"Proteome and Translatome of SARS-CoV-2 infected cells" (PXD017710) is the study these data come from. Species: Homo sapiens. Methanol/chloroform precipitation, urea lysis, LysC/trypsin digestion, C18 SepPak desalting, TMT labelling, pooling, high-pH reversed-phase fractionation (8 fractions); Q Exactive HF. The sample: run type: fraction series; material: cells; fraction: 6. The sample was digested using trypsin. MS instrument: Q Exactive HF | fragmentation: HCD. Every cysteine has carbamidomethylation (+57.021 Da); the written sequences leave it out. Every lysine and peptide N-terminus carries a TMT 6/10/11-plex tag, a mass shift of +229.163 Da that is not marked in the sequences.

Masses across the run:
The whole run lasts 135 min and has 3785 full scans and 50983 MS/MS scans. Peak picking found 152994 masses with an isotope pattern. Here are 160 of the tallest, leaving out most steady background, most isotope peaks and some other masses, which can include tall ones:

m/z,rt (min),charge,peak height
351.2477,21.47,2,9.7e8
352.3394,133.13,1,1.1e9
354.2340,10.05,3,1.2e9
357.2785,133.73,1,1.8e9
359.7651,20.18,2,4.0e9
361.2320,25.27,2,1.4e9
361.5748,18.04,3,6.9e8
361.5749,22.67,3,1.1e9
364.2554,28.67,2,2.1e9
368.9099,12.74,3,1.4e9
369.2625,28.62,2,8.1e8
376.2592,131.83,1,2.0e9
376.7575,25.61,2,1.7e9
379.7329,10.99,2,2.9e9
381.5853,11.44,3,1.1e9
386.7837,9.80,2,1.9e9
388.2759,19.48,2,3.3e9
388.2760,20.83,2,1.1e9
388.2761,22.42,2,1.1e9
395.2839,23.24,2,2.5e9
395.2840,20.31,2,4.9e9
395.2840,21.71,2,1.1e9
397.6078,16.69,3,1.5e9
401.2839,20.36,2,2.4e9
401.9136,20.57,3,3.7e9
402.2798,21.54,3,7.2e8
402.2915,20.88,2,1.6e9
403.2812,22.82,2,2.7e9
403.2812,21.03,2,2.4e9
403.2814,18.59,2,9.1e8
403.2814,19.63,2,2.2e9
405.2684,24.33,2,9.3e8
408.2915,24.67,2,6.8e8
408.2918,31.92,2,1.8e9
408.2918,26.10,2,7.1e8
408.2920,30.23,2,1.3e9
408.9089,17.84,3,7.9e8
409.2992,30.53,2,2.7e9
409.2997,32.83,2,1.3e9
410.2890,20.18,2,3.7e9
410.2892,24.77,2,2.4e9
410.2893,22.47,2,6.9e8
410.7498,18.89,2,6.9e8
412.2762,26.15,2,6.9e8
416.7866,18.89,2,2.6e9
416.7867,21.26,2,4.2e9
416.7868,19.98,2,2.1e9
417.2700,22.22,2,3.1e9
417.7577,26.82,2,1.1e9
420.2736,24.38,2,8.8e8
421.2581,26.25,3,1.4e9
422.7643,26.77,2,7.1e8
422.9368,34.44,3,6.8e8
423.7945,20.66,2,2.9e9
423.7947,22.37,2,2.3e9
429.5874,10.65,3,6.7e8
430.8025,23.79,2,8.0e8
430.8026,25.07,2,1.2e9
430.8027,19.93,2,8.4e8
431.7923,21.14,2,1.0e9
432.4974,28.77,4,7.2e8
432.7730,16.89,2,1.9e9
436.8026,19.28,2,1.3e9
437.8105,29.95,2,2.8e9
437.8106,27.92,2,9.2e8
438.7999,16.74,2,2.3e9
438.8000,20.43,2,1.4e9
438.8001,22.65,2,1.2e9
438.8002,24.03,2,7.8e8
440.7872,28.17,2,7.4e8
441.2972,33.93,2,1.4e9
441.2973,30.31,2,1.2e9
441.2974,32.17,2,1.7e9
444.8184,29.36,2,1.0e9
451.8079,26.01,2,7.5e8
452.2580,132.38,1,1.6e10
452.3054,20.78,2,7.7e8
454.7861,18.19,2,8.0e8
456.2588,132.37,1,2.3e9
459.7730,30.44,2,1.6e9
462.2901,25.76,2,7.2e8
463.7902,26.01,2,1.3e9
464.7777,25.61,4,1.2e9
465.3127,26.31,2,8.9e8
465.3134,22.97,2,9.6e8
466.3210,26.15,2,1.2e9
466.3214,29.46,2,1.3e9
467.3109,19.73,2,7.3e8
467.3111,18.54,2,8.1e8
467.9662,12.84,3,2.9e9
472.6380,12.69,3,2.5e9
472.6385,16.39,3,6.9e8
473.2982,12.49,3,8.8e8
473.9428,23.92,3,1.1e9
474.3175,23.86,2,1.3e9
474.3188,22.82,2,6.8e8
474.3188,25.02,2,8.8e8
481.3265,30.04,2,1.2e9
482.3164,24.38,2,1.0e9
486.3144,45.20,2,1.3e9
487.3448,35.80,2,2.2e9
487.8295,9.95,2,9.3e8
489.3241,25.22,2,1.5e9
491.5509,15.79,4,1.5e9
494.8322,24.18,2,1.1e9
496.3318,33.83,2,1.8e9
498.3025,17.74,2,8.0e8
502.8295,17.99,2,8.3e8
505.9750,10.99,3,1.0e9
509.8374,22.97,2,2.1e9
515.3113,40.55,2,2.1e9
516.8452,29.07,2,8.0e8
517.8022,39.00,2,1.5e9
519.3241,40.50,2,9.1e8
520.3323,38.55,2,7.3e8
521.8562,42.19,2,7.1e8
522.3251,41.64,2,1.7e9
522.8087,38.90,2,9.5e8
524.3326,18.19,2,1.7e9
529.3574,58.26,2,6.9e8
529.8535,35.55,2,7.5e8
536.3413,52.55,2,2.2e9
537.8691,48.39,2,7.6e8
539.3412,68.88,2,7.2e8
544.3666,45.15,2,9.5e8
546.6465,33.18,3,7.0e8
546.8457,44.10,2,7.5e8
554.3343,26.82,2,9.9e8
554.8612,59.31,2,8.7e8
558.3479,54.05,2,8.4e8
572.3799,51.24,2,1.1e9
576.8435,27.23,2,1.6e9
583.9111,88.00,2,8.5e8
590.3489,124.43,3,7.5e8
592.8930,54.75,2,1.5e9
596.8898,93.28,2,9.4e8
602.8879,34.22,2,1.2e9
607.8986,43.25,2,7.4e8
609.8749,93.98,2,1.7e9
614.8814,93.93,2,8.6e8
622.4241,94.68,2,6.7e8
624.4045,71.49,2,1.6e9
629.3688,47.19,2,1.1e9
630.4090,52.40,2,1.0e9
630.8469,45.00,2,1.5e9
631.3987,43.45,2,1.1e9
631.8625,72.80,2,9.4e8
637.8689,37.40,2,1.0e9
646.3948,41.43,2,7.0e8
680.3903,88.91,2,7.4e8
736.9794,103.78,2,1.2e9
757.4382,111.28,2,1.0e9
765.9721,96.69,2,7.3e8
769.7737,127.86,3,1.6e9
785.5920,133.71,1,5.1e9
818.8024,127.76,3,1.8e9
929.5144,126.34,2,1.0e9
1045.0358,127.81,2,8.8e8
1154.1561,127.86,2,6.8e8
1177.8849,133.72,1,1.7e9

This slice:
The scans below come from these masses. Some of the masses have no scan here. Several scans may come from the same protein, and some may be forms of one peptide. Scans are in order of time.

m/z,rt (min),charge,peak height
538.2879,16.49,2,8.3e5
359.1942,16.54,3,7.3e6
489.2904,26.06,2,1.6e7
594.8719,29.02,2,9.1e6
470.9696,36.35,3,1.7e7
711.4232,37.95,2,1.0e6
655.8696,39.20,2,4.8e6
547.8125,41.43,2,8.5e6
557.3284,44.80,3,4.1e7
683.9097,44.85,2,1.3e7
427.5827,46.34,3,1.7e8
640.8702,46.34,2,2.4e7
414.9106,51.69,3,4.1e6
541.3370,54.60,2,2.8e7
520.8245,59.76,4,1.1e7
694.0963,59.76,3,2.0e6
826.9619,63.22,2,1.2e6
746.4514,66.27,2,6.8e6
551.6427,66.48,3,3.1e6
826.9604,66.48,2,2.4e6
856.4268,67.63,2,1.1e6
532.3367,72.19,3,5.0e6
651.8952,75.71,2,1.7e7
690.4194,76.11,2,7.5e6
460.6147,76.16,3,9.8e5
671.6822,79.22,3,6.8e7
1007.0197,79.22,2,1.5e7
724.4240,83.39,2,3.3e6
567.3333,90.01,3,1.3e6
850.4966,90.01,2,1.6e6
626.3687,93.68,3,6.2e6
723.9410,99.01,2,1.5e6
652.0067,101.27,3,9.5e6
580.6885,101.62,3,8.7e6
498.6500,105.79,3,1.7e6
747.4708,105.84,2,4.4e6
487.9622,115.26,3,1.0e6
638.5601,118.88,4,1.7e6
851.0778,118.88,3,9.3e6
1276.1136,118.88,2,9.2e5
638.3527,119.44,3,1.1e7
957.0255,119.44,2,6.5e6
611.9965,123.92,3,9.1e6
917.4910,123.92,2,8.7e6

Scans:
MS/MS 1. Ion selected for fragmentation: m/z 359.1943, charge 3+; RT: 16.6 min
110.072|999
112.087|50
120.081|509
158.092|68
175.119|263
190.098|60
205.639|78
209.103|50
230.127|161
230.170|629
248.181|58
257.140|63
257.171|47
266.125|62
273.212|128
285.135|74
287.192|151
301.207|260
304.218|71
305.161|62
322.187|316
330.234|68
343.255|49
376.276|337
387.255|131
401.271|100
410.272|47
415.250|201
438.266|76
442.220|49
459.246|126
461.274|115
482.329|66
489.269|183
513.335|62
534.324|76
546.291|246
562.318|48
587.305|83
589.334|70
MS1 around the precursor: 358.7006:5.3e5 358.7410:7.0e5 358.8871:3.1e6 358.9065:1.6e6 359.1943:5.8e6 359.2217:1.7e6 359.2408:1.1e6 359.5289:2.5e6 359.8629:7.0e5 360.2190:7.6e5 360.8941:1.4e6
Peak assignments: imm H at 110.07; imm R-NH3 at 112.09; imm F at 120.08; y1-NH3 at 158.09; y1 at 175.12; internal AH at 209.10; y3 2+ at 230.13; tag ion at 230.17; internal HF-CO at 257.14; internal GAH at 266.13; a1 at 273.21; internal HF at 285.14; b1 at 301.21; y2-NH3 at 305.16; y2 at 322.19; a2 at 330.23; y3-NH3 at 442.22; y3 at 459.25; a3 at 461.27; b3 at 489.27; b4 at 546.29; y5 at 587.31
Peptide: AGMGAHFR
ID confidence: high
Next best: none in contention

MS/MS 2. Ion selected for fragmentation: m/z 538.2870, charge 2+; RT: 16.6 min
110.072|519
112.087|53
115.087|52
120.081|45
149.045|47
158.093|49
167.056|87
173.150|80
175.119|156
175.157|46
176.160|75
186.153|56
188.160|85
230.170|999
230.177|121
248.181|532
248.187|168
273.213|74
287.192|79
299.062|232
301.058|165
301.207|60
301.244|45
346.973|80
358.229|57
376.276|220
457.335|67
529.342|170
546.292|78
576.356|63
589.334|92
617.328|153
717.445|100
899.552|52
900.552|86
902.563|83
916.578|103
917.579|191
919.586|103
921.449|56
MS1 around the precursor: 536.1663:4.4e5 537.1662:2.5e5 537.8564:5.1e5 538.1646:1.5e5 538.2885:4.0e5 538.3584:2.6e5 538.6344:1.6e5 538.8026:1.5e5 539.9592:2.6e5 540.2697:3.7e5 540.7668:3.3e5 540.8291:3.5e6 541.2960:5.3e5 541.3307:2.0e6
The same neutral mass as scan 1, at another charge and at about the same time. Shared peaks include that scan's b1, b4 and y1.
Peak assignments: imm H at 110.07; imm R-NH3 at 112.09; imm F at 120.08; y1-NH3 at 158.09; y1 at 175.12; tag ion at 230.17; a1 at 273.21; b1 at 301.21; b2 at 358.23; b4 at 546.29; a5 at 589.33; b5 at 617.33
Peptide: AGMGAHFR
ID confidence: high
Next best: none in contention

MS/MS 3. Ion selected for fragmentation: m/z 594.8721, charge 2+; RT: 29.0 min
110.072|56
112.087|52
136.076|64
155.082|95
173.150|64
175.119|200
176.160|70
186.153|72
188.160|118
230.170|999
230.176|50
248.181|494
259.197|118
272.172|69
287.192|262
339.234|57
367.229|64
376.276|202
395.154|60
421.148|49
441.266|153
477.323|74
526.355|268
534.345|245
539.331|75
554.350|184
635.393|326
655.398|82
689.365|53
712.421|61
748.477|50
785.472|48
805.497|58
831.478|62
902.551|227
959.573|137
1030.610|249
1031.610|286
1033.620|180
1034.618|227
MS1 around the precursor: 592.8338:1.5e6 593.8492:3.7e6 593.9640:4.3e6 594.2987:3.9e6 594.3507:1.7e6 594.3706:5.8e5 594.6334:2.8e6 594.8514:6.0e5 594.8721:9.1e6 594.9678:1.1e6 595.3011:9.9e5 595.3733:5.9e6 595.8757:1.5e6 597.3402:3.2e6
Peak assignments: tag ion at 230.17; a1 at 259.20; b1 at 287.19; y1 at 376.28; b3 at 441.27; y2 at 477.32; a4 at 526.36; y3 at 534.35; b4 at 554.35; y4 at 635.39; b5 at 655.40; b6 at 712.42; y5 at 748.48; y6 at 805.50; y7 at 902.55
Peptide: GPGITGTK
ID confidence: high
Next best: none in contention

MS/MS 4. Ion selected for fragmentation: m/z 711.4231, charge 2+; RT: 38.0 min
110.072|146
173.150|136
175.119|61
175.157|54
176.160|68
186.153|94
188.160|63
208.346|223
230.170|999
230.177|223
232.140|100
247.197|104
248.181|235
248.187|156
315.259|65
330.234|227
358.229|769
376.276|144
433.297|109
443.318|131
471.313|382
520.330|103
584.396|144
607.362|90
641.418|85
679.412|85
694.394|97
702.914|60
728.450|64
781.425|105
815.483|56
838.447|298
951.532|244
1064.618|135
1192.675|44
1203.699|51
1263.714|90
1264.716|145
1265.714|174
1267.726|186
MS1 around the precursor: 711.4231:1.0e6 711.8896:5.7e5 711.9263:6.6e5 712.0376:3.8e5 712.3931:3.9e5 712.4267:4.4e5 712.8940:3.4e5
Peak assignments: tag ion at 230.17; a1 at 330.23; b1 at 358.23; y1 at 376.28; y2 at 433.30; a2 at 443.32; b2 at 471.31; y3 at 520.33; b3 at 584.40; y4 at 607.36; b4 at 641.42; y5 at 694.39; p-NH3 2+ at 702.91; b5 at 728.45; y6 at 781.43; b6 at 815.48; y7 at 838.45; y8 at 951.53; y9 at 1064.62
Peptide: QILGSSSSGK
ID confidence: high
Next best: none in contention

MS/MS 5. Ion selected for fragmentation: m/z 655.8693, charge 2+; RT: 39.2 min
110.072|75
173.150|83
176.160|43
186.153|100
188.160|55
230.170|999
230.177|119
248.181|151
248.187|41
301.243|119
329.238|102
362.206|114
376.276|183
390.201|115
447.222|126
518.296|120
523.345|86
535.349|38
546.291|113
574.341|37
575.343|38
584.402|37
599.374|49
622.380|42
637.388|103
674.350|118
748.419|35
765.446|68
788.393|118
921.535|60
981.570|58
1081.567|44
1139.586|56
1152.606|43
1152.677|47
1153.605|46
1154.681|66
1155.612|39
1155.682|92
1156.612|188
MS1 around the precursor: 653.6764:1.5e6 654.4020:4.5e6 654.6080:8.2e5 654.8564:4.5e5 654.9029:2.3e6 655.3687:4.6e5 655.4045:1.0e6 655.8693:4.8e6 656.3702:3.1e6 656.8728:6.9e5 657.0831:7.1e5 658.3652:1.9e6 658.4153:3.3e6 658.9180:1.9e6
Peak assignments: tag ion at 230.17; a1 at 362.21; y1 at 376.28; b1 at 390.20; b2 at 447.22; a3 at 518.30; y2 at 523.35; b3 at 546.29; y3 at 637.39; b4 at 674.35; y4-NH3 at 748.42; y4 at 765.45; b5 at 788.39; y6 at 921.54
Peptide: CGVQNFK
ID confidence: high
Next best: none in contention

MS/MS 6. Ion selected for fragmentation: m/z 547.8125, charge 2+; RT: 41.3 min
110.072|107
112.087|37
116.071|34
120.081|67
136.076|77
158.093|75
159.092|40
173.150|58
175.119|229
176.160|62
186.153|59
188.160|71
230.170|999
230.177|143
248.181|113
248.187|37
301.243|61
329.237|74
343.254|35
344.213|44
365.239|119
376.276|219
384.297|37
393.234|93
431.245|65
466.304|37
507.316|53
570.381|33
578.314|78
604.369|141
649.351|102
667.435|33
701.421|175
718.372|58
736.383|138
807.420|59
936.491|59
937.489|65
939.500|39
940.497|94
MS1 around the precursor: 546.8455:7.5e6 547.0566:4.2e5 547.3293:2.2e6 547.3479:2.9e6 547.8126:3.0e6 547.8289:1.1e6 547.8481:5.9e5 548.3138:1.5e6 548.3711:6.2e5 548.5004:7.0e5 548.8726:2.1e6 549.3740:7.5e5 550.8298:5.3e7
Peak assignments: imm R-NH3 at 112.09; imm F at 120.08; y1-NH3 at 158.09; y1 at 175.12; tag ion at 230.17; b1 at 344.21; b2 at 431.25; b3 at 578.31; b4 at 649.35; b5-H2O at 718.37; b5 at 736.38; b6 at 807.42
Peptide: NSFASALR
ID confidence: high
Next best: none in contention

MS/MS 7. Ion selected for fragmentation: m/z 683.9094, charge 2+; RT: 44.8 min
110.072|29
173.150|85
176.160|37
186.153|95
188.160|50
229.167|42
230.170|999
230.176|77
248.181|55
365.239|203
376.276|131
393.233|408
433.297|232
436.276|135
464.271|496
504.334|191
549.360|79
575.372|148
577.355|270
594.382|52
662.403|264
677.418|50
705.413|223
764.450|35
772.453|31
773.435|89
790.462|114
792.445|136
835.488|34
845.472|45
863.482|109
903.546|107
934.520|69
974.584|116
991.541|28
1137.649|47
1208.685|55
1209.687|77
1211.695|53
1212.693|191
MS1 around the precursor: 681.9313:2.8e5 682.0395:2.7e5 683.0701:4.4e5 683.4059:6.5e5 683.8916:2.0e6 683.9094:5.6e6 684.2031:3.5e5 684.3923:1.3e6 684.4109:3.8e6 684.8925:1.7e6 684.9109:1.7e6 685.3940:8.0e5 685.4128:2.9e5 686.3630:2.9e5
Peak assignments: tag ion at 230.17; a1 at 365.24; y1 at 376.28; b1 at 393.23; y2 at 433.30; a2 at 436.28; b2 at 464.27; y3 at 504.33; a3 at 549.36; y4 at 575.37; b3 at 577.36; y5 at 662.40; a4 at 677.42; b4 at 705.41; a5 at 764.45; y6-H2O at 772.45; y6-NH3 at 773.44; y6 at 790.46; b5 at 792.45; a6 at 835.49; b6-H2O at 845.47; b6 at 863.48; y7 at 903.55; b7 at 934.52; y8 at 974.58; b8 at 991.54
Peptide: YALQSAAGK
ID confidence: high
Next best: none in contention

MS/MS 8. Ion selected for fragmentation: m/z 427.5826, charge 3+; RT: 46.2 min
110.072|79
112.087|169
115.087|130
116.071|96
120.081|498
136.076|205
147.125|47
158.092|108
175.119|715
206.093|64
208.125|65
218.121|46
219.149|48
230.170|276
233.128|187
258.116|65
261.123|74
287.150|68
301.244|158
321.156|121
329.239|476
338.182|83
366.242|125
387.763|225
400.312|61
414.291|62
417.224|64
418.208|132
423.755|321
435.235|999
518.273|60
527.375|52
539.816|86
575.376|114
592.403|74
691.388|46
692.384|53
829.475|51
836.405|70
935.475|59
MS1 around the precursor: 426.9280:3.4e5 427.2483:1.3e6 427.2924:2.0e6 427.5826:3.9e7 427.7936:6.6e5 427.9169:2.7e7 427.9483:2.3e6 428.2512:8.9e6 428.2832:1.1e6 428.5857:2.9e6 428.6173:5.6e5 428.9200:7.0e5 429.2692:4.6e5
Peak assignments: imm R-NH3 at 112.09; imm F at 120.08; imm Y at 136.08; y1-NH3 at 158.09; y1 at 175.12; y3 2+ at 218.12; tag ion at 230.17; internal PY-CO at 233.13; internal PY at 261.12; a1 at 301.24; y2-NH3 at 321.16; b1 at 329.24; y2 at 338.18; b4 2+ at 366.24; a2 at 400.31; y3-H2O at 417.22; y3-NH3 at 418.21; b5 2+ at 423.76; y3 at 435.24; internal VFRD at 518.27; b3 at 575.38; b5-NH3 at 829.48; y6-NH3 at 836.41; y7-NH3 at 935.48
Peptide: VVFRDPYR
ID confidence: high
Next best: none in contention

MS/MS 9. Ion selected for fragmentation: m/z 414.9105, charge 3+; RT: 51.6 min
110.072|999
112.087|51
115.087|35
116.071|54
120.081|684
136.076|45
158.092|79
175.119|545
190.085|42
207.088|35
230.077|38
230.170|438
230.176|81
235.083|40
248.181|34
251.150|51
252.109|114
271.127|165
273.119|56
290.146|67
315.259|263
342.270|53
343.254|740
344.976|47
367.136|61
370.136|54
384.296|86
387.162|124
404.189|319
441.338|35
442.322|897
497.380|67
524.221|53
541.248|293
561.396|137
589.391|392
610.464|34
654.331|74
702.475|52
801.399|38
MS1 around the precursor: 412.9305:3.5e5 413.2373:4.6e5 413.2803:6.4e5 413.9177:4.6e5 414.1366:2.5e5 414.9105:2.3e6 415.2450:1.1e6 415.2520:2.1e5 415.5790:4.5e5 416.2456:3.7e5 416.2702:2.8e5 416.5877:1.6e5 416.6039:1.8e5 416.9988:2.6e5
Peak assignments: imm H at 110.07; imm R-NH3 at 112.09; imm F at 120.08; y1-NH3 at 158.09; y1 at 175.12; internal ND at 230.08; tag ion at 230.17; internal LH at 251.15; internal HN at 252.11; y4 2+ at 271.13; y2-NH3 at 273.12; y2 at 290.15; a1 at 315.26; b1 at 343.25; internal HND at 367.14; y3-NH3 at 387.16; y3 at 404.19; b2 at 442.32; y4-NH3 at 524.22; y4 at 541.25; a3 at 561.40; b3 at 589.39; y5 at 654.33; b4 at 702.48; y6 at 801.40
Peptide: IVFLHNDR
ID confidence: high
Next best: none in contention

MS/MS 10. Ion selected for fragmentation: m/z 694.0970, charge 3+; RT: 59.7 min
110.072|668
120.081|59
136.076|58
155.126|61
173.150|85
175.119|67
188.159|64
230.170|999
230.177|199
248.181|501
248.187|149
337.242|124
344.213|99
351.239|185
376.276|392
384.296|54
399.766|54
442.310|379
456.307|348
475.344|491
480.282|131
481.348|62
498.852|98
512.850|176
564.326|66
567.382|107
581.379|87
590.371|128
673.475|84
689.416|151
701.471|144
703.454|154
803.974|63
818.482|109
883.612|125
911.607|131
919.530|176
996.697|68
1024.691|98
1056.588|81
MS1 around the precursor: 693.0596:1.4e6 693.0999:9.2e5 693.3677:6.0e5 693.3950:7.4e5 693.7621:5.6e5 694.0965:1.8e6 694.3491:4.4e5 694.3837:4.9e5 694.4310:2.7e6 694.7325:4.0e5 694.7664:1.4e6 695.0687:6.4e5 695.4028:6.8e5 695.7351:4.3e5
Peak assignments: imm H at 110.07; tag ion at 230.17; b1 at 344.21; b2 2+ at 351.24; y1 at 376.28; b3 2+ at 399.77; b4 2+ at 456.31; y2 at 475.34; b5 2+ at 512.85; b6 2+ at 581.38; y3 at 590.37; a2 at 673.48; b8 2+ at 689.42; b2 at 701.47; y4 at 703.45; y5 at 818.48; a4 at 883.61; b4 at 911.61; y6 at 919.53; a5 at 996.70; b5 at 1024.69; y7 at 1056.59
Peptide: NKPILHTDLDVK
ID confidence: high
Next best: none in contention

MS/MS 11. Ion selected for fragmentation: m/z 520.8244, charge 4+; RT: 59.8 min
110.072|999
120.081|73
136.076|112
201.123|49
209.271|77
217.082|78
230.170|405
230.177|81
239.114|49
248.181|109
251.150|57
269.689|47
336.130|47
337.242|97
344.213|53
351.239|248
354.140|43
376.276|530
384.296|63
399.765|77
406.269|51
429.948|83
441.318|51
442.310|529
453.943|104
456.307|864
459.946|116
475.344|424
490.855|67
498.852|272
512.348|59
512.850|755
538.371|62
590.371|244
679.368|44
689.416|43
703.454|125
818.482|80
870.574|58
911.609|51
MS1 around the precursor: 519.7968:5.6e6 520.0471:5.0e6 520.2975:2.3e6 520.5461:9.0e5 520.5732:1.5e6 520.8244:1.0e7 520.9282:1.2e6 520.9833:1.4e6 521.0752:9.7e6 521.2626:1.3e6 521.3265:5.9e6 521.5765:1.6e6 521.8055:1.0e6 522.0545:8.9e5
Same neutral mass as scan 10, at another charge and at about the same time. Recurring here: scan 10's b4 2+, b5 2+, b8 2+, y1, y2, y3, y4 and y5.
Peak assignments: imm H at 110.07; internal TD at 217.08; tag ion at 230.17; internal HT at 239.11; internal LH at 251.15; internal HTD-H2O at 336.13; b1 at 344.21; b2 2+ at 351.24; internal HTD at 354.14; y1 at 376.28; b3 2+ at 399.77; b4 2+ at 456.31; b8 3+ at 459.95; y2 at 475.34; b5 2+ at 512.85; y3 at 590.37; b8 2+ at 689.42; y4 at 703.45; y5 at 818.48; b4 at 911.61
Peptide: NKPILHTDLDVK
ID confidence: high
Next best: none in contention

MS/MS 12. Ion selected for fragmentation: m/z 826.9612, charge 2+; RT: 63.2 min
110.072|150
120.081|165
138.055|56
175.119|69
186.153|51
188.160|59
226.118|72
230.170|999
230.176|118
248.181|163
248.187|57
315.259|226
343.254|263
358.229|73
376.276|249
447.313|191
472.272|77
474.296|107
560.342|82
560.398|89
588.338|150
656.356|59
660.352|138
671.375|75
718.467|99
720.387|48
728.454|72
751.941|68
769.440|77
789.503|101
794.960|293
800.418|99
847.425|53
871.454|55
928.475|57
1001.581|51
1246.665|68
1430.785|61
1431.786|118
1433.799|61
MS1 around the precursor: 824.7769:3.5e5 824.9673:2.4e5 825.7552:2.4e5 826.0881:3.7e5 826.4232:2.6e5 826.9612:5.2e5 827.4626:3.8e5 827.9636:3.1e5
Peak assignments: tag ion at 230.17; a1 at 315.26; b1 at 343.25; y1 at 376.28; y2 at 447.31; b2 at 474.30; a3 at 560.34; y3 at 560.40; b3 at 588.34; b4-CH4SO at 671.38; y5 at 718.47; y6 at 789.50; p-CH4SO 2+ at 794.96; b5-CH4SO at 800.42; b6-CH4SO at 871.45; b7-CH4SO at 928.48; y8-CH4SO at 1001.58; y10-CH4SO at 1246.67
Peptide: IMNM(+15.99)EAGTLAK
ID confidence: high
Next best: none in contention

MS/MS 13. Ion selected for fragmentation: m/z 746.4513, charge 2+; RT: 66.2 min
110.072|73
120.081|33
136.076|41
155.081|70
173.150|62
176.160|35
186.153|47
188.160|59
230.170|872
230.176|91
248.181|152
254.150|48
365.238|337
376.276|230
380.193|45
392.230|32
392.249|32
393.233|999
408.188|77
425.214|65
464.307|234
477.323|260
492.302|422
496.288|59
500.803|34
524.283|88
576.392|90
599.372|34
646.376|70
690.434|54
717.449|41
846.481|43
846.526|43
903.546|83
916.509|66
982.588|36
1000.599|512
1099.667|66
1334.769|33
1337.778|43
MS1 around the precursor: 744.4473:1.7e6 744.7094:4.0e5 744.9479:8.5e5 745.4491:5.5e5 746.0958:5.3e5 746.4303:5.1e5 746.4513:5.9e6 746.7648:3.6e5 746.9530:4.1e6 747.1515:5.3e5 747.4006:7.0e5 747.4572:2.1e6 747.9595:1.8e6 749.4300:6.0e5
Peak assignments: imm Y at 136.08; internal PG at 155.08; tag ion at 230.17; internal VPG at 254.15; a1 at 365.24; y1 at 376.28; b1 at 393.23; internal PGVGN at 425.21; a2 at 464.31; y2 at 477.32; b2 at 492.30; y8 2+ at 500.80; internal PGVGNV at 524.28; y3 at 576.39; b4 at 646.38; y4 at 690.43; y6 at 846.53; y7 at 903.55; b7 at 916.51; y8-H2O at 982.59; y8 at 1000.60; y9 at 1099.67
Peptide: YVPGVGNVTK
ID confidence: high
Next best: none in contention

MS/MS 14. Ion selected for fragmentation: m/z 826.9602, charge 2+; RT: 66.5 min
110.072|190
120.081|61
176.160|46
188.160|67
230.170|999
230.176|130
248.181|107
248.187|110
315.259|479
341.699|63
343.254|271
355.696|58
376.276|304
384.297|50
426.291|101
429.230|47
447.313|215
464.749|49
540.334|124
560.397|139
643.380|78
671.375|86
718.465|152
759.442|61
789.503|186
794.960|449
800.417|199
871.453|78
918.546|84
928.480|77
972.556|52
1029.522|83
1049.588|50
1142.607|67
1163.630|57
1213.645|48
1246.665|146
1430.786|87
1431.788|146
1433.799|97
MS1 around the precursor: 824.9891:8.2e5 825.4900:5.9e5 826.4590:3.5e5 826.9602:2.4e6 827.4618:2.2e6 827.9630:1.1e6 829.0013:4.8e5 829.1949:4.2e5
The same precursor as scan 12, but 3 min later. A modification may sit on another residue here, which would move the fragments between the two sites. Shared peaks include that scan's b1, y1, y2, y3, y5 and y6.
Peak assignments: tag ion at 230.17; a1 at 315.26; b1 at 343.25; y1 at 376.28; b2-CH4SO at 426.29; y2 at 447.31; b3-CH4SO at 540.33; y3 at 560.40; b4-CH4SO at 671.38; y5 at 718.47; y6 at 789.50; p-CH4SO 2+ at 794.96; b5-CH4SO at 800.42; b6-CH4SO at 871.45; y7 at 918.55; b7-CH4SO at 928.48; b8-CH4SO at 1029.52; y8 at 1049.59; b9-CH4SO at 1142.61; y9 at 1163.63; b10-CH4SO at 1213.65; y10-CH4SO at 1246.67
Peptide: IM(+15.99)NMEAGTLAK
ID confidence: high
Next best: none in contention

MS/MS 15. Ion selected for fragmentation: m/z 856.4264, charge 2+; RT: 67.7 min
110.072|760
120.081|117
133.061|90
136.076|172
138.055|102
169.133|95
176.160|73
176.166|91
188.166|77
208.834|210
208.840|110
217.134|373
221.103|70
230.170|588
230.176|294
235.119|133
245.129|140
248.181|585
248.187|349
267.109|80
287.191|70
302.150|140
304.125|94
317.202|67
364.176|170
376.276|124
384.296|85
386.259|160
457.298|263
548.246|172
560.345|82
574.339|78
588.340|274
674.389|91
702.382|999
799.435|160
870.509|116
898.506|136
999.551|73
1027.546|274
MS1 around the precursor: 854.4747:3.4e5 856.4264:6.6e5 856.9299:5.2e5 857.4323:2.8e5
Peak assignments: imm H at 110.07; imm F at 120.08; y1 at 133.06; internal PF-CO at 217.13; tag ion at 230.17; internal HP at 235.12; internal PF at 245.13; internal EH at 267.11; b1 at 287.19; internal PFG at 302.15; y4 at 304.13; b2 at 386.26; b3 at 457.30; y6 at 548.25; a4 at 560.35; b4 at 588.34; a5 at 674.39; b5 at 702.38; b6 at 799.44; a7 at 870.51; b7 at 898.51; a8 at 999.55; b8 at 1027.55
Peptide: GVAMNPVEHPFGGGN
ID confidence: high
Next best: none in contention

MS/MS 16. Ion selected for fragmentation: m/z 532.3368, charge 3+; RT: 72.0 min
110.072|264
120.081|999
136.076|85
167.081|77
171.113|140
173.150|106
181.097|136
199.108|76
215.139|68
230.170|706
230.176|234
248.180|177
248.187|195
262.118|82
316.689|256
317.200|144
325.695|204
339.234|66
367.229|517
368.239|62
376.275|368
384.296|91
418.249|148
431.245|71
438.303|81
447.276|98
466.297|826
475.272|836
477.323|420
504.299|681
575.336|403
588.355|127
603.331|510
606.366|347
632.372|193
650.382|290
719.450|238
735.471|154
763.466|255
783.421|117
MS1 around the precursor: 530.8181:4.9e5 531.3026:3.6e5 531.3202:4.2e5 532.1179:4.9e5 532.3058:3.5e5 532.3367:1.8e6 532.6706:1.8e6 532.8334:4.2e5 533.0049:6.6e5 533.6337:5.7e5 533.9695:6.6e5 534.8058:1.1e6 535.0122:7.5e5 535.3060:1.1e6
Peak assignments: imm H at 110.07; tag ion at 230.17; b4-H2O 2+ at 316.69; b4 2+ at 325.70; a1 at 339.23; b1 at 367.23; y1 at 376.28; a2 at 438.30; b2 at 466.30; y2 at 477.32; y3-H2O at 588.36; y3 at 606.37; b4-H2O at 632.37; b4 at 650.38; y4 at 719.45; a5 at 735.47; b5 at 763.47
Peptide: HVPSLILETK
ID confidence: high
Next best: none in contention

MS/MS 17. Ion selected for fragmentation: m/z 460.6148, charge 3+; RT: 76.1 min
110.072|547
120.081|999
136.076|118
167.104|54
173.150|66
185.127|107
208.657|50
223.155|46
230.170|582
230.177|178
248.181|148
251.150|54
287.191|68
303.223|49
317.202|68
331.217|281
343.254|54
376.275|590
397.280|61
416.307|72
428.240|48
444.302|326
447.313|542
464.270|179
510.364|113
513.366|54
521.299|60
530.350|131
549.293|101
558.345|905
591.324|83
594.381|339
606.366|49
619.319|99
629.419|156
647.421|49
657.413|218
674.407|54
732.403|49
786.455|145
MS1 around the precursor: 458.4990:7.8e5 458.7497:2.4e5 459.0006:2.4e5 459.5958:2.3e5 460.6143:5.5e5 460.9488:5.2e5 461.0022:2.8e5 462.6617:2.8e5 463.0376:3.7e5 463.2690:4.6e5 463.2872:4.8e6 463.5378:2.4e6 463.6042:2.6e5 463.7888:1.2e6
Peak assignments: imm F at 120.08; tag ion at 230.17; a1 at 303.22; b1 at 331.22; y1 at 376.28; a2 at 416.31; b2 at 444.30; y2 at 447.31; a3 at 530.35; b3 at 558.35; y3 at 594.38; a4 at 629.42; b4 at 657.41; b5 at 786.46
Peptide: TINVEFAK
ID confidence: high
Next best: none in contention

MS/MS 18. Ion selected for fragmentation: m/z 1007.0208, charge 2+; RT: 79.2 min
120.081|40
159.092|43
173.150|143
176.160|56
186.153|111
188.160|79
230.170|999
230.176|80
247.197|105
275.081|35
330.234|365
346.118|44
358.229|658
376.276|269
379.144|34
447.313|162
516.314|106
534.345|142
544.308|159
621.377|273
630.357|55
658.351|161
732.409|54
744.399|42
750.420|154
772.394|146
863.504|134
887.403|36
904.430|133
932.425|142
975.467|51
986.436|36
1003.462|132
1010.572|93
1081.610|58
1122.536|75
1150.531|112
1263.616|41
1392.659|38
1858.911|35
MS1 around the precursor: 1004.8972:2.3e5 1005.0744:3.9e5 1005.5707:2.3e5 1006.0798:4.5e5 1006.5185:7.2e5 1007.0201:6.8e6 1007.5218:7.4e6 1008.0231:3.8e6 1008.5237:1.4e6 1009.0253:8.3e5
Peak assignments: imm F at 120.08; imm W at 159.09; tag ion at 230.17; internal NC at 275.08; a1 at 330.23; internal NCA at 346.12; b1 at 358.23; y1 at 376.28; internal CAF at 379.14; y2 at 447.31; a2 at 516.31; y3 at 534.35; b2 at 544.31; y4 at 621.38; a3 at 630.36; b3 at 658.35; y5-H2O at 732.41; a4 at 744.40; y5 at 750.42; b4 at 772.39; y6 at 863.50; a5 at 904.43; b5 at 932.43; a6 at 975.47; b6-NH3 at 986.44; b6 at 1003.46; y7 at 1010.57; y8 at 1081.61; a7 at 1122.54; b7 at 1150.53; b8 at 1263.62; b9 at 1392.66
Peptide: QWNNCAFLESSAK
ID confidence: high
Next best: none in contention

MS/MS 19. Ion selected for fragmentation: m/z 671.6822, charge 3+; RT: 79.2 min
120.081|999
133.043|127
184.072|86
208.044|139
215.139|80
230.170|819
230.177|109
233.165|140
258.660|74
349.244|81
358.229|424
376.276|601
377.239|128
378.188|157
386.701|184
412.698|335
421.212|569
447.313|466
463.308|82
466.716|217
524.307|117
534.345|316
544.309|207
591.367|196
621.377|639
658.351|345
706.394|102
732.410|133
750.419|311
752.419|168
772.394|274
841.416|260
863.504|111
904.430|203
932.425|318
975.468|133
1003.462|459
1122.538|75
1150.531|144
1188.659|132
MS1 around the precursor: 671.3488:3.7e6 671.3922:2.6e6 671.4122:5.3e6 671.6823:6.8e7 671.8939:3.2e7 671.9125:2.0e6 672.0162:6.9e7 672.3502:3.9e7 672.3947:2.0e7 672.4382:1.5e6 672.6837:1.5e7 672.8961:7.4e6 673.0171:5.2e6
The same neutral mass as scan 18, at another charge and at about the same time. Shared peaks include that scan's b6, b7, y1, y2, y3, y4, y5 and y6.
Peak assignments: imm F at 120.08; imm C(cam) at 133.04; tag ion at 230.17; b1 at 358.23; y1 at 376.28; y2 at 447.31; y3 at 534.35; b2 at 544.31; y4 at 621.38; b3 at 658.35; y5-H2O at 732.41; y5 at 750.42; b4 at 772.39; y6 at 863.50; a5 at 904.43; b5 at 932.43; a6 at 975.47; b6 at 1003.46; a7 at 1122.54; b7 at 1150.53
Peptide: QWNNCAFLESSAK
ID confidence: high
Next best: none in contention

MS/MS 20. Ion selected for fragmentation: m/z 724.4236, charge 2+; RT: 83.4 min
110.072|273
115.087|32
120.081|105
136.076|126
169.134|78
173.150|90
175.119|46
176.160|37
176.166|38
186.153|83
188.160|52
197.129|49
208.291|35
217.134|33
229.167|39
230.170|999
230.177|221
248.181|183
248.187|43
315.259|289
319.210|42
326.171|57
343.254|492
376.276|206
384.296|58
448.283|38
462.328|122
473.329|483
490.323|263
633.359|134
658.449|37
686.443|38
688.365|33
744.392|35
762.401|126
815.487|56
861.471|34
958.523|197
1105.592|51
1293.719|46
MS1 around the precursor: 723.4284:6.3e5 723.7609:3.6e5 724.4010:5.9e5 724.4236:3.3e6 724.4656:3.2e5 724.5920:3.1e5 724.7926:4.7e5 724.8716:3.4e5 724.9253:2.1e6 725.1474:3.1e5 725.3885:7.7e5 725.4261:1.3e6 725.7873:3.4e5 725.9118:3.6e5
Peak assignments: imm F at 120.08; internal PV-CO at 169.13; internal PV at 197.13; tag ion at 230.17; a1 at 315.26; internal PVE at 326.17; b1 at 343.25; y1 at 376.28; a2 at 462.33; y2 at 473.33; b2 at 490.32; y3 at 633.36; a4 at 658.45; b4 at 686.44; y4-H2O at 744.39; y4 at 762.40; b5 at 815.49; y5 at 861.47; y6 at 958.52; y7 at 1105.59
Peptide: LFPVECPK
ID confidence: high
Next best: none in contention

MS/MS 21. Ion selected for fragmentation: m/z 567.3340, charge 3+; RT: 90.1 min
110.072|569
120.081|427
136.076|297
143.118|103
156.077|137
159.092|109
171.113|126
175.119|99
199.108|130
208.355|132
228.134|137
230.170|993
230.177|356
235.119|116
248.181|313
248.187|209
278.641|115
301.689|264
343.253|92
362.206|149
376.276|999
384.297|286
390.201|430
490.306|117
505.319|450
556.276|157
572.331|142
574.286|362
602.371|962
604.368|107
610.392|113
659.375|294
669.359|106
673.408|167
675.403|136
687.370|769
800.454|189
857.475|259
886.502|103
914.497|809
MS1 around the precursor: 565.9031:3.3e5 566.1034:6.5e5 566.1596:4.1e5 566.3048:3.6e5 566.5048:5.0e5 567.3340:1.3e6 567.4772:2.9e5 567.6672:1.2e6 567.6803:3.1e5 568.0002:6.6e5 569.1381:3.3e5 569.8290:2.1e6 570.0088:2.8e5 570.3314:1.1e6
Peak assignments: internal LG-CO at 143.12; internal LG at 171.11; internal LGG at 228.13; tag ion at 230.17; y3 2+ at 301.69; a1 at 362.21; y1 at 376.28; b1 at 390.20; y2 at 505.32; b3-H2O at 556.28; b3 at 574.29; y3 at 602.37; a4 at 659.38; b4-H2O at 669.36; y4 at 673.41; b4 at 687.37; b5 at 800.45; b6 at 857.48; a7 at 886.50; b7 at 914.50
Peptide: CPSILGGLAPEK
ID confidence: high
Next best: none in contention

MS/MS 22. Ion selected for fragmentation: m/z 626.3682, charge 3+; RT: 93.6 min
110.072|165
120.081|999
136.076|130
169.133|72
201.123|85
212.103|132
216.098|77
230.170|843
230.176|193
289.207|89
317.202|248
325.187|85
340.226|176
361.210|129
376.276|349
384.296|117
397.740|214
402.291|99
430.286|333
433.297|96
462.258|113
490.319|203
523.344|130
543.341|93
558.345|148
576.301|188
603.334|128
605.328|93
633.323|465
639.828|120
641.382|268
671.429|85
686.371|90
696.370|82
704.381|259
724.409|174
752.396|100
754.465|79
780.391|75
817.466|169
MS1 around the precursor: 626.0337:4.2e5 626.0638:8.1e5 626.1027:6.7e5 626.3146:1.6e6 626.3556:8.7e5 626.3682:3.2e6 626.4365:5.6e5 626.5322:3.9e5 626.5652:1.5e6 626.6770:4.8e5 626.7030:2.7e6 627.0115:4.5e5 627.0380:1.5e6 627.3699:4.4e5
Peak assignments: imm F at 120.08; internal PN at 212.10; tag ion at 230.17; a1 at 289.21; b1 at 317.20; internal LPN at 325.19; y3 2+ at 340.23; y1 at 376.28; y4 2+ at 397.74; a2 at 402.29; b2 at 430.29; y2 at 523.34; b4 at 641.38; y10 2+ at 724.41; b5 at 754.47
Peptide: SLPNILTDDRFK
ID confidence: high
Next best: none in contention

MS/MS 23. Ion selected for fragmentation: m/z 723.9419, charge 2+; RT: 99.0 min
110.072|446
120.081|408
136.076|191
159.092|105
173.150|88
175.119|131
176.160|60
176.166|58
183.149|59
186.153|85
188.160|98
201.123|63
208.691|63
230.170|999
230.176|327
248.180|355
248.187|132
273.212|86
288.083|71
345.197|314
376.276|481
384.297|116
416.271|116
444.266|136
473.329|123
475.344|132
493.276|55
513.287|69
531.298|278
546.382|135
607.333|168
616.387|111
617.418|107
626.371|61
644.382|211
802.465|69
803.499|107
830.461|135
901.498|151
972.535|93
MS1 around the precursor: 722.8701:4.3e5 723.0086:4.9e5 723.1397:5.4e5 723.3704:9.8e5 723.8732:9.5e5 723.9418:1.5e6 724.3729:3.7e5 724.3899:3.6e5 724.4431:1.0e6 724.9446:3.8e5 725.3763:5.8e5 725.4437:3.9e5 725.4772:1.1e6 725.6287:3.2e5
Peak assignments: imm W at 159.09; tag ion at 230.17; b1 at 345.20; y1 at 376.28; a2 at 416.27; b2 at 444.27; y2 at 475.34; b3-H2O at 513.29; b3 at 531.30; y3 at 546.38; a4 at 616.39; y4 at 617.42; b4-H2O at 626.37; b4 at 644.38; a5 at 802.47; y5 at 803.50; b5 at 830.46; b6 at 901.50; b7 at 972.54
Peptide: DVSLWAAVK
ID confidence: high
Next best: none in contention

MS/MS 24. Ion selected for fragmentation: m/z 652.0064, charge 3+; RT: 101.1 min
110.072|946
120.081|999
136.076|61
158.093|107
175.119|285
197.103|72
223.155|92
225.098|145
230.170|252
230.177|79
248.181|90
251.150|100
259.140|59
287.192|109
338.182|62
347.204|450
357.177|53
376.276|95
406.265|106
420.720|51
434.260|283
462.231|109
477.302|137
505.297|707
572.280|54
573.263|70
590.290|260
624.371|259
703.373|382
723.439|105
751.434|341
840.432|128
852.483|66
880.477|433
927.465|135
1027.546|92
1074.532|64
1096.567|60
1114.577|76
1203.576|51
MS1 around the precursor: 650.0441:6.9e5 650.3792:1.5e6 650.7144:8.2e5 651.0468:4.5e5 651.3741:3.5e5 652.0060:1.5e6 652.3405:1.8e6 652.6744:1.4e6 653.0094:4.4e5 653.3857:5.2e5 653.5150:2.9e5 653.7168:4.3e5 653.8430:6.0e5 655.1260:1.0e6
Peak assignments: imm H at 110.07; imm F at 120.08; y1-NH3 at 158.09; y1 at 175.12; internal SH-CO at 197.10; internal HL-CO at 223.16; internal SH at 225.10; tag ion at 230.17; internal HL at 251.15; y2-NH3 at 259.14; b1 at 287.19; internal SHL at 338.18; y3 at 347.20; internal LQD at 357.18; a2 at 406.27; y7 2+ at 420.72; b2 at 434.26; y4 at 462.23; a3 at 477.30; b3 at 505.30; y5-H2O at 572.28; y5-NH3 at 573.26; y5 at 590.29; y6 at 703.37; a5 at 723.44; b5 at 751.43; y7 at 840.43; a6 at 852.48; b6 at 880.48; y8 at 927.47; b7 at 1027.55; y9 at 1074.53; b8-H2O at 1096.57; b8 at 1114.58; y10 at 1203.58
Peptide: GFAFVEFSHLQDATR
ID confidence: high
Next best: none in contention

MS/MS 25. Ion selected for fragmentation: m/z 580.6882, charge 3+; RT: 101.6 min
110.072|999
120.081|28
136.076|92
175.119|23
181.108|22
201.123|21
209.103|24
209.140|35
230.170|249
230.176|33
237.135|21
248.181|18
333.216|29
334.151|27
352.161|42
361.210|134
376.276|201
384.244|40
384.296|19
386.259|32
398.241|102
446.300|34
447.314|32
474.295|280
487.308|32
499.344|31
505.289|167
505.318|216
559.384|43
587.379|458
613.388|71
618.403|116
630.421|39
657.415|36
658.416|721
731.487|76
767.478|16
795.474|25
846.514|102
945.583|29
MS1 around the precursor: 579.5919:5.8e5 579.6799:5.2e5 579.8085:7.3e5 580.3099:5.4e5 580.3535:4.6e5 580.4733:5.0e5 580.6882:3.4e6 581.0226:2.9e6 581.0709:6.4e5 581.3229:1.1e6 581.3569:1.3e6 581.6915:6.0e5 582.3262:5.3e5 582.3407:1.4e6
Peak assignments: imm H at 110.07; internal AH-CO at 181.11; internal AH at 209.10; internal HV-CO at 209.14; tag ion at 230.17; internal HV at 237.14; a1 at 333.22; internal HVD at 352.16; b1 at 361.21; y1 at 376.28; b5 2+ at 398.24; a2 at 446.30; b2 at 474.30; y2-H2O at 487.31; b7 2+ at 505.29; y2 at 505.32; a3 at 559.38; b3 at 587.38; y3 at 618.40; a4 at 630.42; b4 at 658.42; y4 at 731.49; a5 at 767.48; b5 at 795.47; y5 at 846.51; y6 at 945.58
Peptide: MLLAHVDLIEK
ID confidence: high
Next best: none in contention

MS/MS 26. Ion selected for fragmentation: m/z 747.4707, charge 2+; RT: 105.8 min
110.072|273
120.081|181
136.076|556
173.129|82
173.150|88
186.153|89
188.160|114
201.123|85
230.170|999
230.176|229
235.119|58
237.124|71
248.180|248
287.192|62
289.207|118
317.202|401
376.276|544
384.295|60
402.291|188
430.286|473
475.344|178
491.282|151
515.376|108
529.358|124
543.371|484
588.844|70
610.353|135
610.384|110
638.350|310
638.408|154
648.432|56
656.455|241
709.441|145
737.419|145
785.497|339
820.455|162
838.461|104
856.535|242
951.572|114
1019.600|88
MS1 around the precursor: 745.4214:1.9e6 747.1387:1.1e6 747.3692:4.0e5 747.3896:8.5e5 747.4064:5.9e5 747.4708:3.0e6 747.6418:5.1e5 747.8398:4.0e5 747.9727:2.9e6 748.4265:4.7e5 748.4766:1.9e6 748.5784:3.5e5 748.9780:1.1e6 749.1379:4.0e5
Peak assignments: imm Y at 136.08; tag ion at 230.17; a1 at 289.21; b1 at 317.20; y1 at 376.28; a2 at 402.29; b2 at 430.29; y2 at 475.34; a3 at 515.38; b3 at 543.37; y3 at 638.41; b4 at 656.46; y4 at 709.44; b5 at 785.50; b6 at 856.54; y6 at 951.57; b7 at 1019.60
Peptide: SLLLEAYVK
ID confidence: high
Next best: none in contention
Likely interfering peptide: GFGFVTYATVEEVDAAM(+15.99)NARPHK (4+, m/z 746.89): b3 at 491.28; y3 at 610.38; b4 at 638.35; b5 at 737.42; b6 at 838.46

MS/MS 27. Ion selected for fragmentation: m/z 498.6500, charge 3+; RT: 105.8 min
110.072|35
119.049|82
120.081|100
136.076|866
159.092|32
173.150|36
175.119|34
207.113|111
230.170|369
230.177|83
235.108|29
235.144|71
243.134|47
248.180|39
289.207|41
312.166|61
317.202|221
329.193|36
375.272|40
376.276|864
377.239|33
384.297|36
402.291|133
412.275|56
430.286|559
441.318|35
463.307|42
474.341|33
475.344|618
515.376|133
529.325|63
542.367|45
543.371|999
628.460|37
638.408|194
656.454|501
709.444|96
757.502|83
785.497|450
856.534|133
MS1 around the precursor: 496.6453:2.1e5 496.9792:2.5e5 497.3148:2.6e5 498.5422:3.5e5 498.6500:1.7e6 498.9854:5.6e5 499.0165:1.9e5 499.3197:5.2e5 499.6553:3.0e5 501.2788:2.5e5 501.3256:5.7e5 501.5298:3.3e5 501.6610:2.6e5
The same neutral mass as scan 26, at another charge and at about the same time. Shared peaks include scan 26's b3, b4, b5, b6, y1, y2, y3 and y4.
Peak assignments: imm Y at 136.08; internal AY-CO at 207.11; tag ion at 230.17; internal AY at 235.11; internal LE at 243.13; a1 at 289.21; b1 at 317.20; y1 at 376.28; a2 at 402.29; b2-H2O at 412.28; b2 at 430.29; y2 at 475.34; a3 at 515.38; b3 at 543.37; a4 at 628.46; y3 at 638.41; b4 at 656.45; y4 at 709.44; a5 at 757.50; b5 at 785.50; b6 at 856.53
Peptide: SLLLEAYVK
ID confidence: high
Next best: none in contention

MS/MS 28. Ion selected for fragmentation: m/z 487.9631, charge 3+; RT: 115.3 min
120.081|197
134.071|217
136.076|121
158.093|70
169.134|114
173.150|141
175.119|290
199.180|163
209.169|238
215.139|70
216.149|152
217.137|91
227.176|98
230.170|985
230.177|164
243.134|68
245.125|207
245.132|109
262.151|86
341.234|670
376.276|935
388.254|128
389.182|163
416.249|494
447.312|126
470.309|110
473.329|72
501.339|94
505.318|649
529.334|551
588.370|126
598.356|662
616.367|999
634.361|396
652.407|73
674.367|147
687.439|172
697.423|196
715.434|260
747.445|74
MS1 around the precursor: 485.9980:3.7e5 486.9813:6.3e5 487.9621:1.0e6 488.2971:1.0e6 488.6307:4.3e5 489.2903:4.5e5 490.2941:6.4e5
Peak assignments: internal LE-CO at 215.14; tag ion at 230.17; internal LE at 243.13; y1 at 376.28; a1 at 388.25; b1 at 416.25; a2 at 501.34; y2 at 505.32; b2 at 529.33; a3 at 588.37; b3-H2O at 598.36; b3 at 616.37; y3 at 634.36; a4 at 687.44; b4-H2O at 697.42; b4 at 715.43; y4 at 747.45
Peptide: WLSVLEEK
ID confidence: high
Next best: none in contention

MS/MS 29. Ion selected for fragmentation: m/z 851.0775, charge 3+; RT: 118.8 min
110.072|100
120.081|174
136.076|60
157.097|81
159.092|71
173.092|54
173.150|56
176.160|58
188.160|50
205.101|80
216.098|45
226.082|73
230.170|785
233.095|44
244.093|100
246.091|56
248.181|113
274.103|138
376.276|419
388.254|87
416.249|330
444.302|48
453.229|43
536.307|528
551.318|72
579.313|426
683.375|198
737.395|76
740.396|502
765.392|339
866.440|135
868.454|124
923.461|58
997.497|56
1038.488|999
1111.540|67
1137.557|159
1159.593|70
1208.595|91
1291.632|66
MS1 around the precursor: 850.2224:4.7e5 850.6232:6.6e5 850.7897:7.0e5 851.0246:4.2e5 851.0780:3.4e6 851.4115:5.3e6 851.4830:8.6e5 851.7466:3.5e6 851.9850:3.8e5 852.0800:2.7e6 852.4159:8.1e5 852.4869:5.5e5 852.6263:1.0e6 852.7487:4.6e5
Peak assignments: imm F at 120.08; imm Y at 136.08; imm W at 159.09; internal AT at 173.09; internal TM-CO at 205.10; internal NE-CO at 216.10; internal NE-H2O at 226.08; tag ion at 230.17; internal TM at 233.10; internal NE at 244.09; internal MN at 246.09; internal TGD at 274.10; y1 at 376.28; a1 at 388.25; b1 at 416.25; y2 at 536.31; a2 at 551.32; b2 at 579.31; y3 at 683.38; a3 at 737.40; y4 at 740.40; b3 at 765.39; b4 at 866.44; y5 at 868.45; b5 at 923.46; y6 at 997.50; b6 at 1038.49; y7 at 1111.54; b7 at 1137.56; b8 at 1208.60; b9-H2O at 1291.63
Peptide: WYWTGDVATMNEQGFCK
ID confidence: high
Next best: none in contention

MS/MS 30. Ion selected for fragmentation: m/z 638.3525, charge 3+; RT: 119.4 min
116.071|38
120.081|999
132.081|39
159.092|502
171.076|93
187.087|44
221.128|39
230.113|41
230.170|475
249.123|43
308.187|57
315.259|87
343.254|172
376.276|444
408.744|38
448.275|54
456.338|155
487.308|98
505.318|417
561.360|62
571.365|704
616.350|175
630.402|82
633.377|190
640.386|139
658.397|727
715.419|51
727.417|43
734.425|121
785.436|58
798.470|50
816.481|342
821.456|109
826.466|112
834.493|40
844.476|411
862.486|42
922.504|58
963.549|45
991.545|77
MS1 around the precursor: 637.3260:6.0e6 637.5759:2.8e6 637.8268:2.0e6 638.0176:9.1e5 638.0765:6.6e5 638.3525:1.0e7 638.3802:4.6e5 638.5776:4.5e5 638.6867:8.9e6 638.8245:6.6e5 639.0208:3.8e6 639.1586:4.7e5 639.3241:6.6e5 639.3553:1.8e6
Peak assignments: imm F at 120.08; imm W at 159.09; internal FT-CO at 221.13; internal TQ at 230.11; tag ion at 230.17; internal FT at 249.12; y3-H2O 2+ at 308.19; a1 at 315.26; b1 at 343.25; y1 at 376.28; b2 at 456.34; y2-H2O at 487.31; y2 at 505.32; b3 at 571.37; y3-NH3 at 616.35; a4 at 630.40; y3 at 633.38; b4-H2O at 640.39; b4 at 658.40; y4 at 734.43; a5 at 816.48; y5 at 821.46; b5-H2O at 826.47; b5 at 844.48; y6 at 922.50; a6 at 963.55; b6 at 991.55
Peptide: LLDSWFTSTQEK
ID confidence: high
Next best: none in contention

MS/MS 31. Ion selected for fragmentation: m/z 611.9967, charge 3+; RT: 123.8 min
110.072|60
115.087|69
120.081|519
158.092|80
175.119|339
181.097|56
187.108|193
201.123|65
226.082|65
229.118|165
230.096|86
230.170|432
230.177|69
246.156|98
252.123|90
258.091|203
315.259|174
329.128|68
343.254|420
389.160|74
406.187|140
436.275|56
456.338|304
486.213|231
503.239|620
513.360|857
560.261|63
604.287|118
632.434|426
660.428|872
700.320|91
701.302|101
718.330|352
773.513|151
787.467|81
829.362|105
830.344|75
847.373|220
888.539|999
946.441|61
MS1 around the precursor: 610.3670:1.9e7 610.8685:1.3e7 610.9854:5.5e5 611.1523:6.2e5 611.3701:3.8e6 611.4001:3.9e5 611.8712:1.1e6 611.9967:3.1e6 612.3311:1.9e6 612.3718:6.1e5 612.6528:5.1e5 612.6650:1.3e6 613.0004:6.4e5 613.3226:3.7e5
Peak assignments: imm F at 120.08; y1-NH3 at 158.09; y1 at 175.12; internal LD-CO at 201.12; internal LD at 229.12; internal PC-CO at 230.10; tag ion at 230.17; y2 at 246.16; y4 2+ at 252.12; internal PC at 258.09; a1 at 315.26; internal PCA at 329.13; b1 at 343.25; y3-NH3 at 389.16; y3 at 406.19; b2 at 456.34; y4-NH3 at 486.21; y4 at 503.24; b3 at 513.36; y5 at 604.29; a4 at 632.43; b4 at 660.43; y6-H2O at 700.32; y6-NH3 at 701.30; y6 at 718.33; b5 at 773.51; y7-H2O at 829.36; y7-NH3 at 830.34; y7 at 847.37; b6 at 888.54; y8 at 946.44
Peptide: LLGFLDVENTPCAR
ID confidence: high
Next best: none in contention

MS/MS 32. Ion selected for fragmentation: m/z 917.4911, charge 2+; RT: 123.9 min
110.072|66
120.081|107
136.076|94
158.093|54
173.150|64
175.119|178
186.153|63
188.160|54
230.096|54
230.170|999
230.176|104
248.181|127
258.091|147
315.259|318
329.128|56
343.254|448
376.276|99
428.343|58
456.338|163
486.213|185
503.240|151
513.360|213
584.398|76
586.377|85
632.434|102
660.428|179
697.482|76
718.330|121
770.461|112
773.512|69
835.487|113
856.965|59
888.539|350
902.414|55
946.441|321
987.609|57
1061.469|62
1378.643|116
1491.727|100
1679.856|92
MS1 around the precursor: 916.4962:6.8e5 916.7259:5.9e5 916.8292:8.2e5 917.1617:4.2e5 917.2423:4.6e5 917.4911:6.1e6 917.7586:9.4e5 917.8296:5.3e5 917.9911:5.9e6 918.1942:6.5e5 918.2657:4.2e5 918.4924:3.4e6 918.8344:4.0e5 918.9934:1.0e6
The same neutral mass as scan 31, in a different charge state and at about the same time. The peaks in common include scan 31's b3, b4, b5, b6, y1, y4, y6 and y8.
Peak assignments: imm F at 120.08; y1-NH3 at 158.09; y1 at 175.12; internal PC-CO at 230.10; tag ion at 230.17; internal PC at 258.09; a1 at 315.26; internal PCA at 329.13; b1 at 343.25; a2 at 428.34; b2 at 456.34; y4-NH3 at 486.21; y4 at 503.24; b3 at 513.36; a4 at 632.43; b4 at 660.43; y6 at 718.33; b5 at 773.51; b6 at 888.54; y8 at 946.44; b7 at 987.61; y9 at 1061.47; y12 at 1378.64; y13 at 1491.73
Peptide: LLGFLDVENTPCAR
ID confidence: high
Next best: none in contention

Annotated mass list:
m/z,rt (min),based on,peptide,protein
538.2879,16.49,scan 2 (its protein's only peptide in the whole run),AGMGAHFR,MRM3 (rests on one peptide)
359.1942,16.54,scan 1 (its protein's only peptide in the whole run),AGMGAHFR,MRM3 (rests on one peptide)
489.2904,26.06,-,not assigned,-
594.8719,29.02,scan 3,GPGITGTK,RBM10
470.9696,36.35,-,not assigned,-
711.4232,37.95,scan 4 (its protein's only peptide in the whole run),QILGSSSSGK,DHX32 (rests on one peptide)
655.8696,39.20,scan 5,CGVQNFK,RBM10
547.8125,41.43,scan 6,NSFASALR,CNOT1
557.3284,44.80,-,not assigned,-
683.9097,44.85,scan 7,YALQSAAGK,PDS5B
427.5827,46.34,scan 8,VVFRDPYR,RPL8
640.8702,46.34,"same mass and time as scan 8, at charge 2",VVFRDPYR,RPL8
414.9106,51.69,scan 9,IVFLHNDR,NOL10
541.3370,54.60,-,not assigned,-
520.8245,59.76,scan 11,NKPILHTDLDVK,CNOT1
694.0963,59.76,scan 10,NKPILHTDLDVK,CNOT1
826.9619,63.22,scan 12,IMNM(+15.99)EAGTLAK,ACSF2
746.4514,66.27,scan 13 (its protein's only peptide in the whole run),YVPGVGNVTK,UBR1 (rests on one peptide)
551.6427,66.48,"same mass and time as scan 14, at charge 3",IM(+15.99)NMEAGTLAK,ACSF2
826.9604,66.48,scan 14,IM(+15.99)NMEAGTLAK,ACSF2
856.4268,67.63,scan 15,GVAMNPVEHPFGGGN,RPL8
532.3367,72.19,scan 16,HVPSLILETK,AACS
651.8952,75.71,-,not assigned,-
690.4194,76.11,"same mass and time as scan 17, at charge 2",TINVEFAK,RBM10
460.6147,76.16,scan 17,TINVEFAK,RBM10
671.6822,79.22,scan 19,QWNNCAFLESSAK,RAP1B (or a close relative)
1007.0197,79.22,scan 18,QWNNCAFLESSAK,RAP1B (or a close relative)
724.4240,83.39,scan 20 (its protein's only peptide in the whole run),LFPVECPK,PPWD1 (rests on one peptide)
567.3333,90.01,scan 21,CPSILGGLAPEK,CNOT1
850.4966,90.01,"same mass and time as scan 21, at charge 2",CPSILGGLAPEK,CNOT1
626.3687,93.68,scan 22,SLPNILTDDRFK,NOL10
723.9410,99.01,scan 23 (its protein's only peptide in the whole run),DVSLWAAVK,C1GALT1C1 (rests on one peptide)
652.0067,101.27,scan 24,GFAFVEFSHLQDATR,RBM10
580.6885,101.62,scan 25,MLLAHVDLIEK,POLR2L
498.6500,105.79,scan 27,SLLLEAYVK,CNOT1
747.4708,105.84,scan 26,SLLLEAYVK,CNOT1
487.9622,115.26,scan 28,WLSVLEEK,AACS
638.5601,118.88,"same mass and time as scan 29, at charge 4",WYWTGDVATMNEQGFCK,ACSF2
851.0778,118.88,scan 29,WYWTGDVATMNEQGFCK,ACSF2
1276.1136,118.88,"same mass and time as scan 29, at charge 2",WYWTGDVATMNEQGFCK,ACSF2
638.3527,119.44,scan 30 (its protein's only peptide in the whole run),LLDSWFTSTQEK,JAGN1 (rests on one peptide)
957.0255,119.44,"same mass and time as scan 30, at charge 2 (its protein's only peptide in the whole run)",LLDSWFTSTQEK,JAGN1 (rests on one peptide)
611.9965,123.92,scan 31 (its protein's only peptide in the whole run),LLGFLDVENTPCAR,COX20 (rests on one peptide)
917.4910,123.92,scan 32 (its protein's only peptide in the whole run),LLGFLDVENTPCAR,COX20 (rests on one peptide)

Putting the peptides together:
- Scans 3, 5, 17 and 24: 4 peptides of RNA-binding protein 10 (RBM10, P98175). These scans cover residues 172-186, 222-228, 376-383 and 465-472 of its 930 residues.
- Scans 6, 10, 11, 21, 26 and 27: 4 peptides of CCR4-NOT transcription complex subunit 1 (CNOT1, A5YKK6). These scans cover residues 624-635, 1207-1227 and 1471-1478 of its 2376 residues.
- Scans 8 and 15: 2 peptides of Large ribosomal subunit protein uL2 (RPL8, P62917). These scans cover residues 61-68 and 201-215 of its 257 residues.
- Scans 9 and 22: 2 peptides of Nucleolar protein 10 (NOL10, Q9BSC4). These scans cover residues 110-117 and 475-486 of its 688 residues.
- Scans 12, 14 and 29: 2 peptides of Medium-chain acyl-CoA ligase ACSF2, mitochondrial (ACSF2, Q96CM8). These scans cover residues 444-454 and 488-504 of its 615 residues.
- Scans 16 and 28: 2 peptides of Acetoacetyl-CoA synthetase (AACS, Q86V21). These scans cover residues 384-391 and 615-624 of its 672 residues.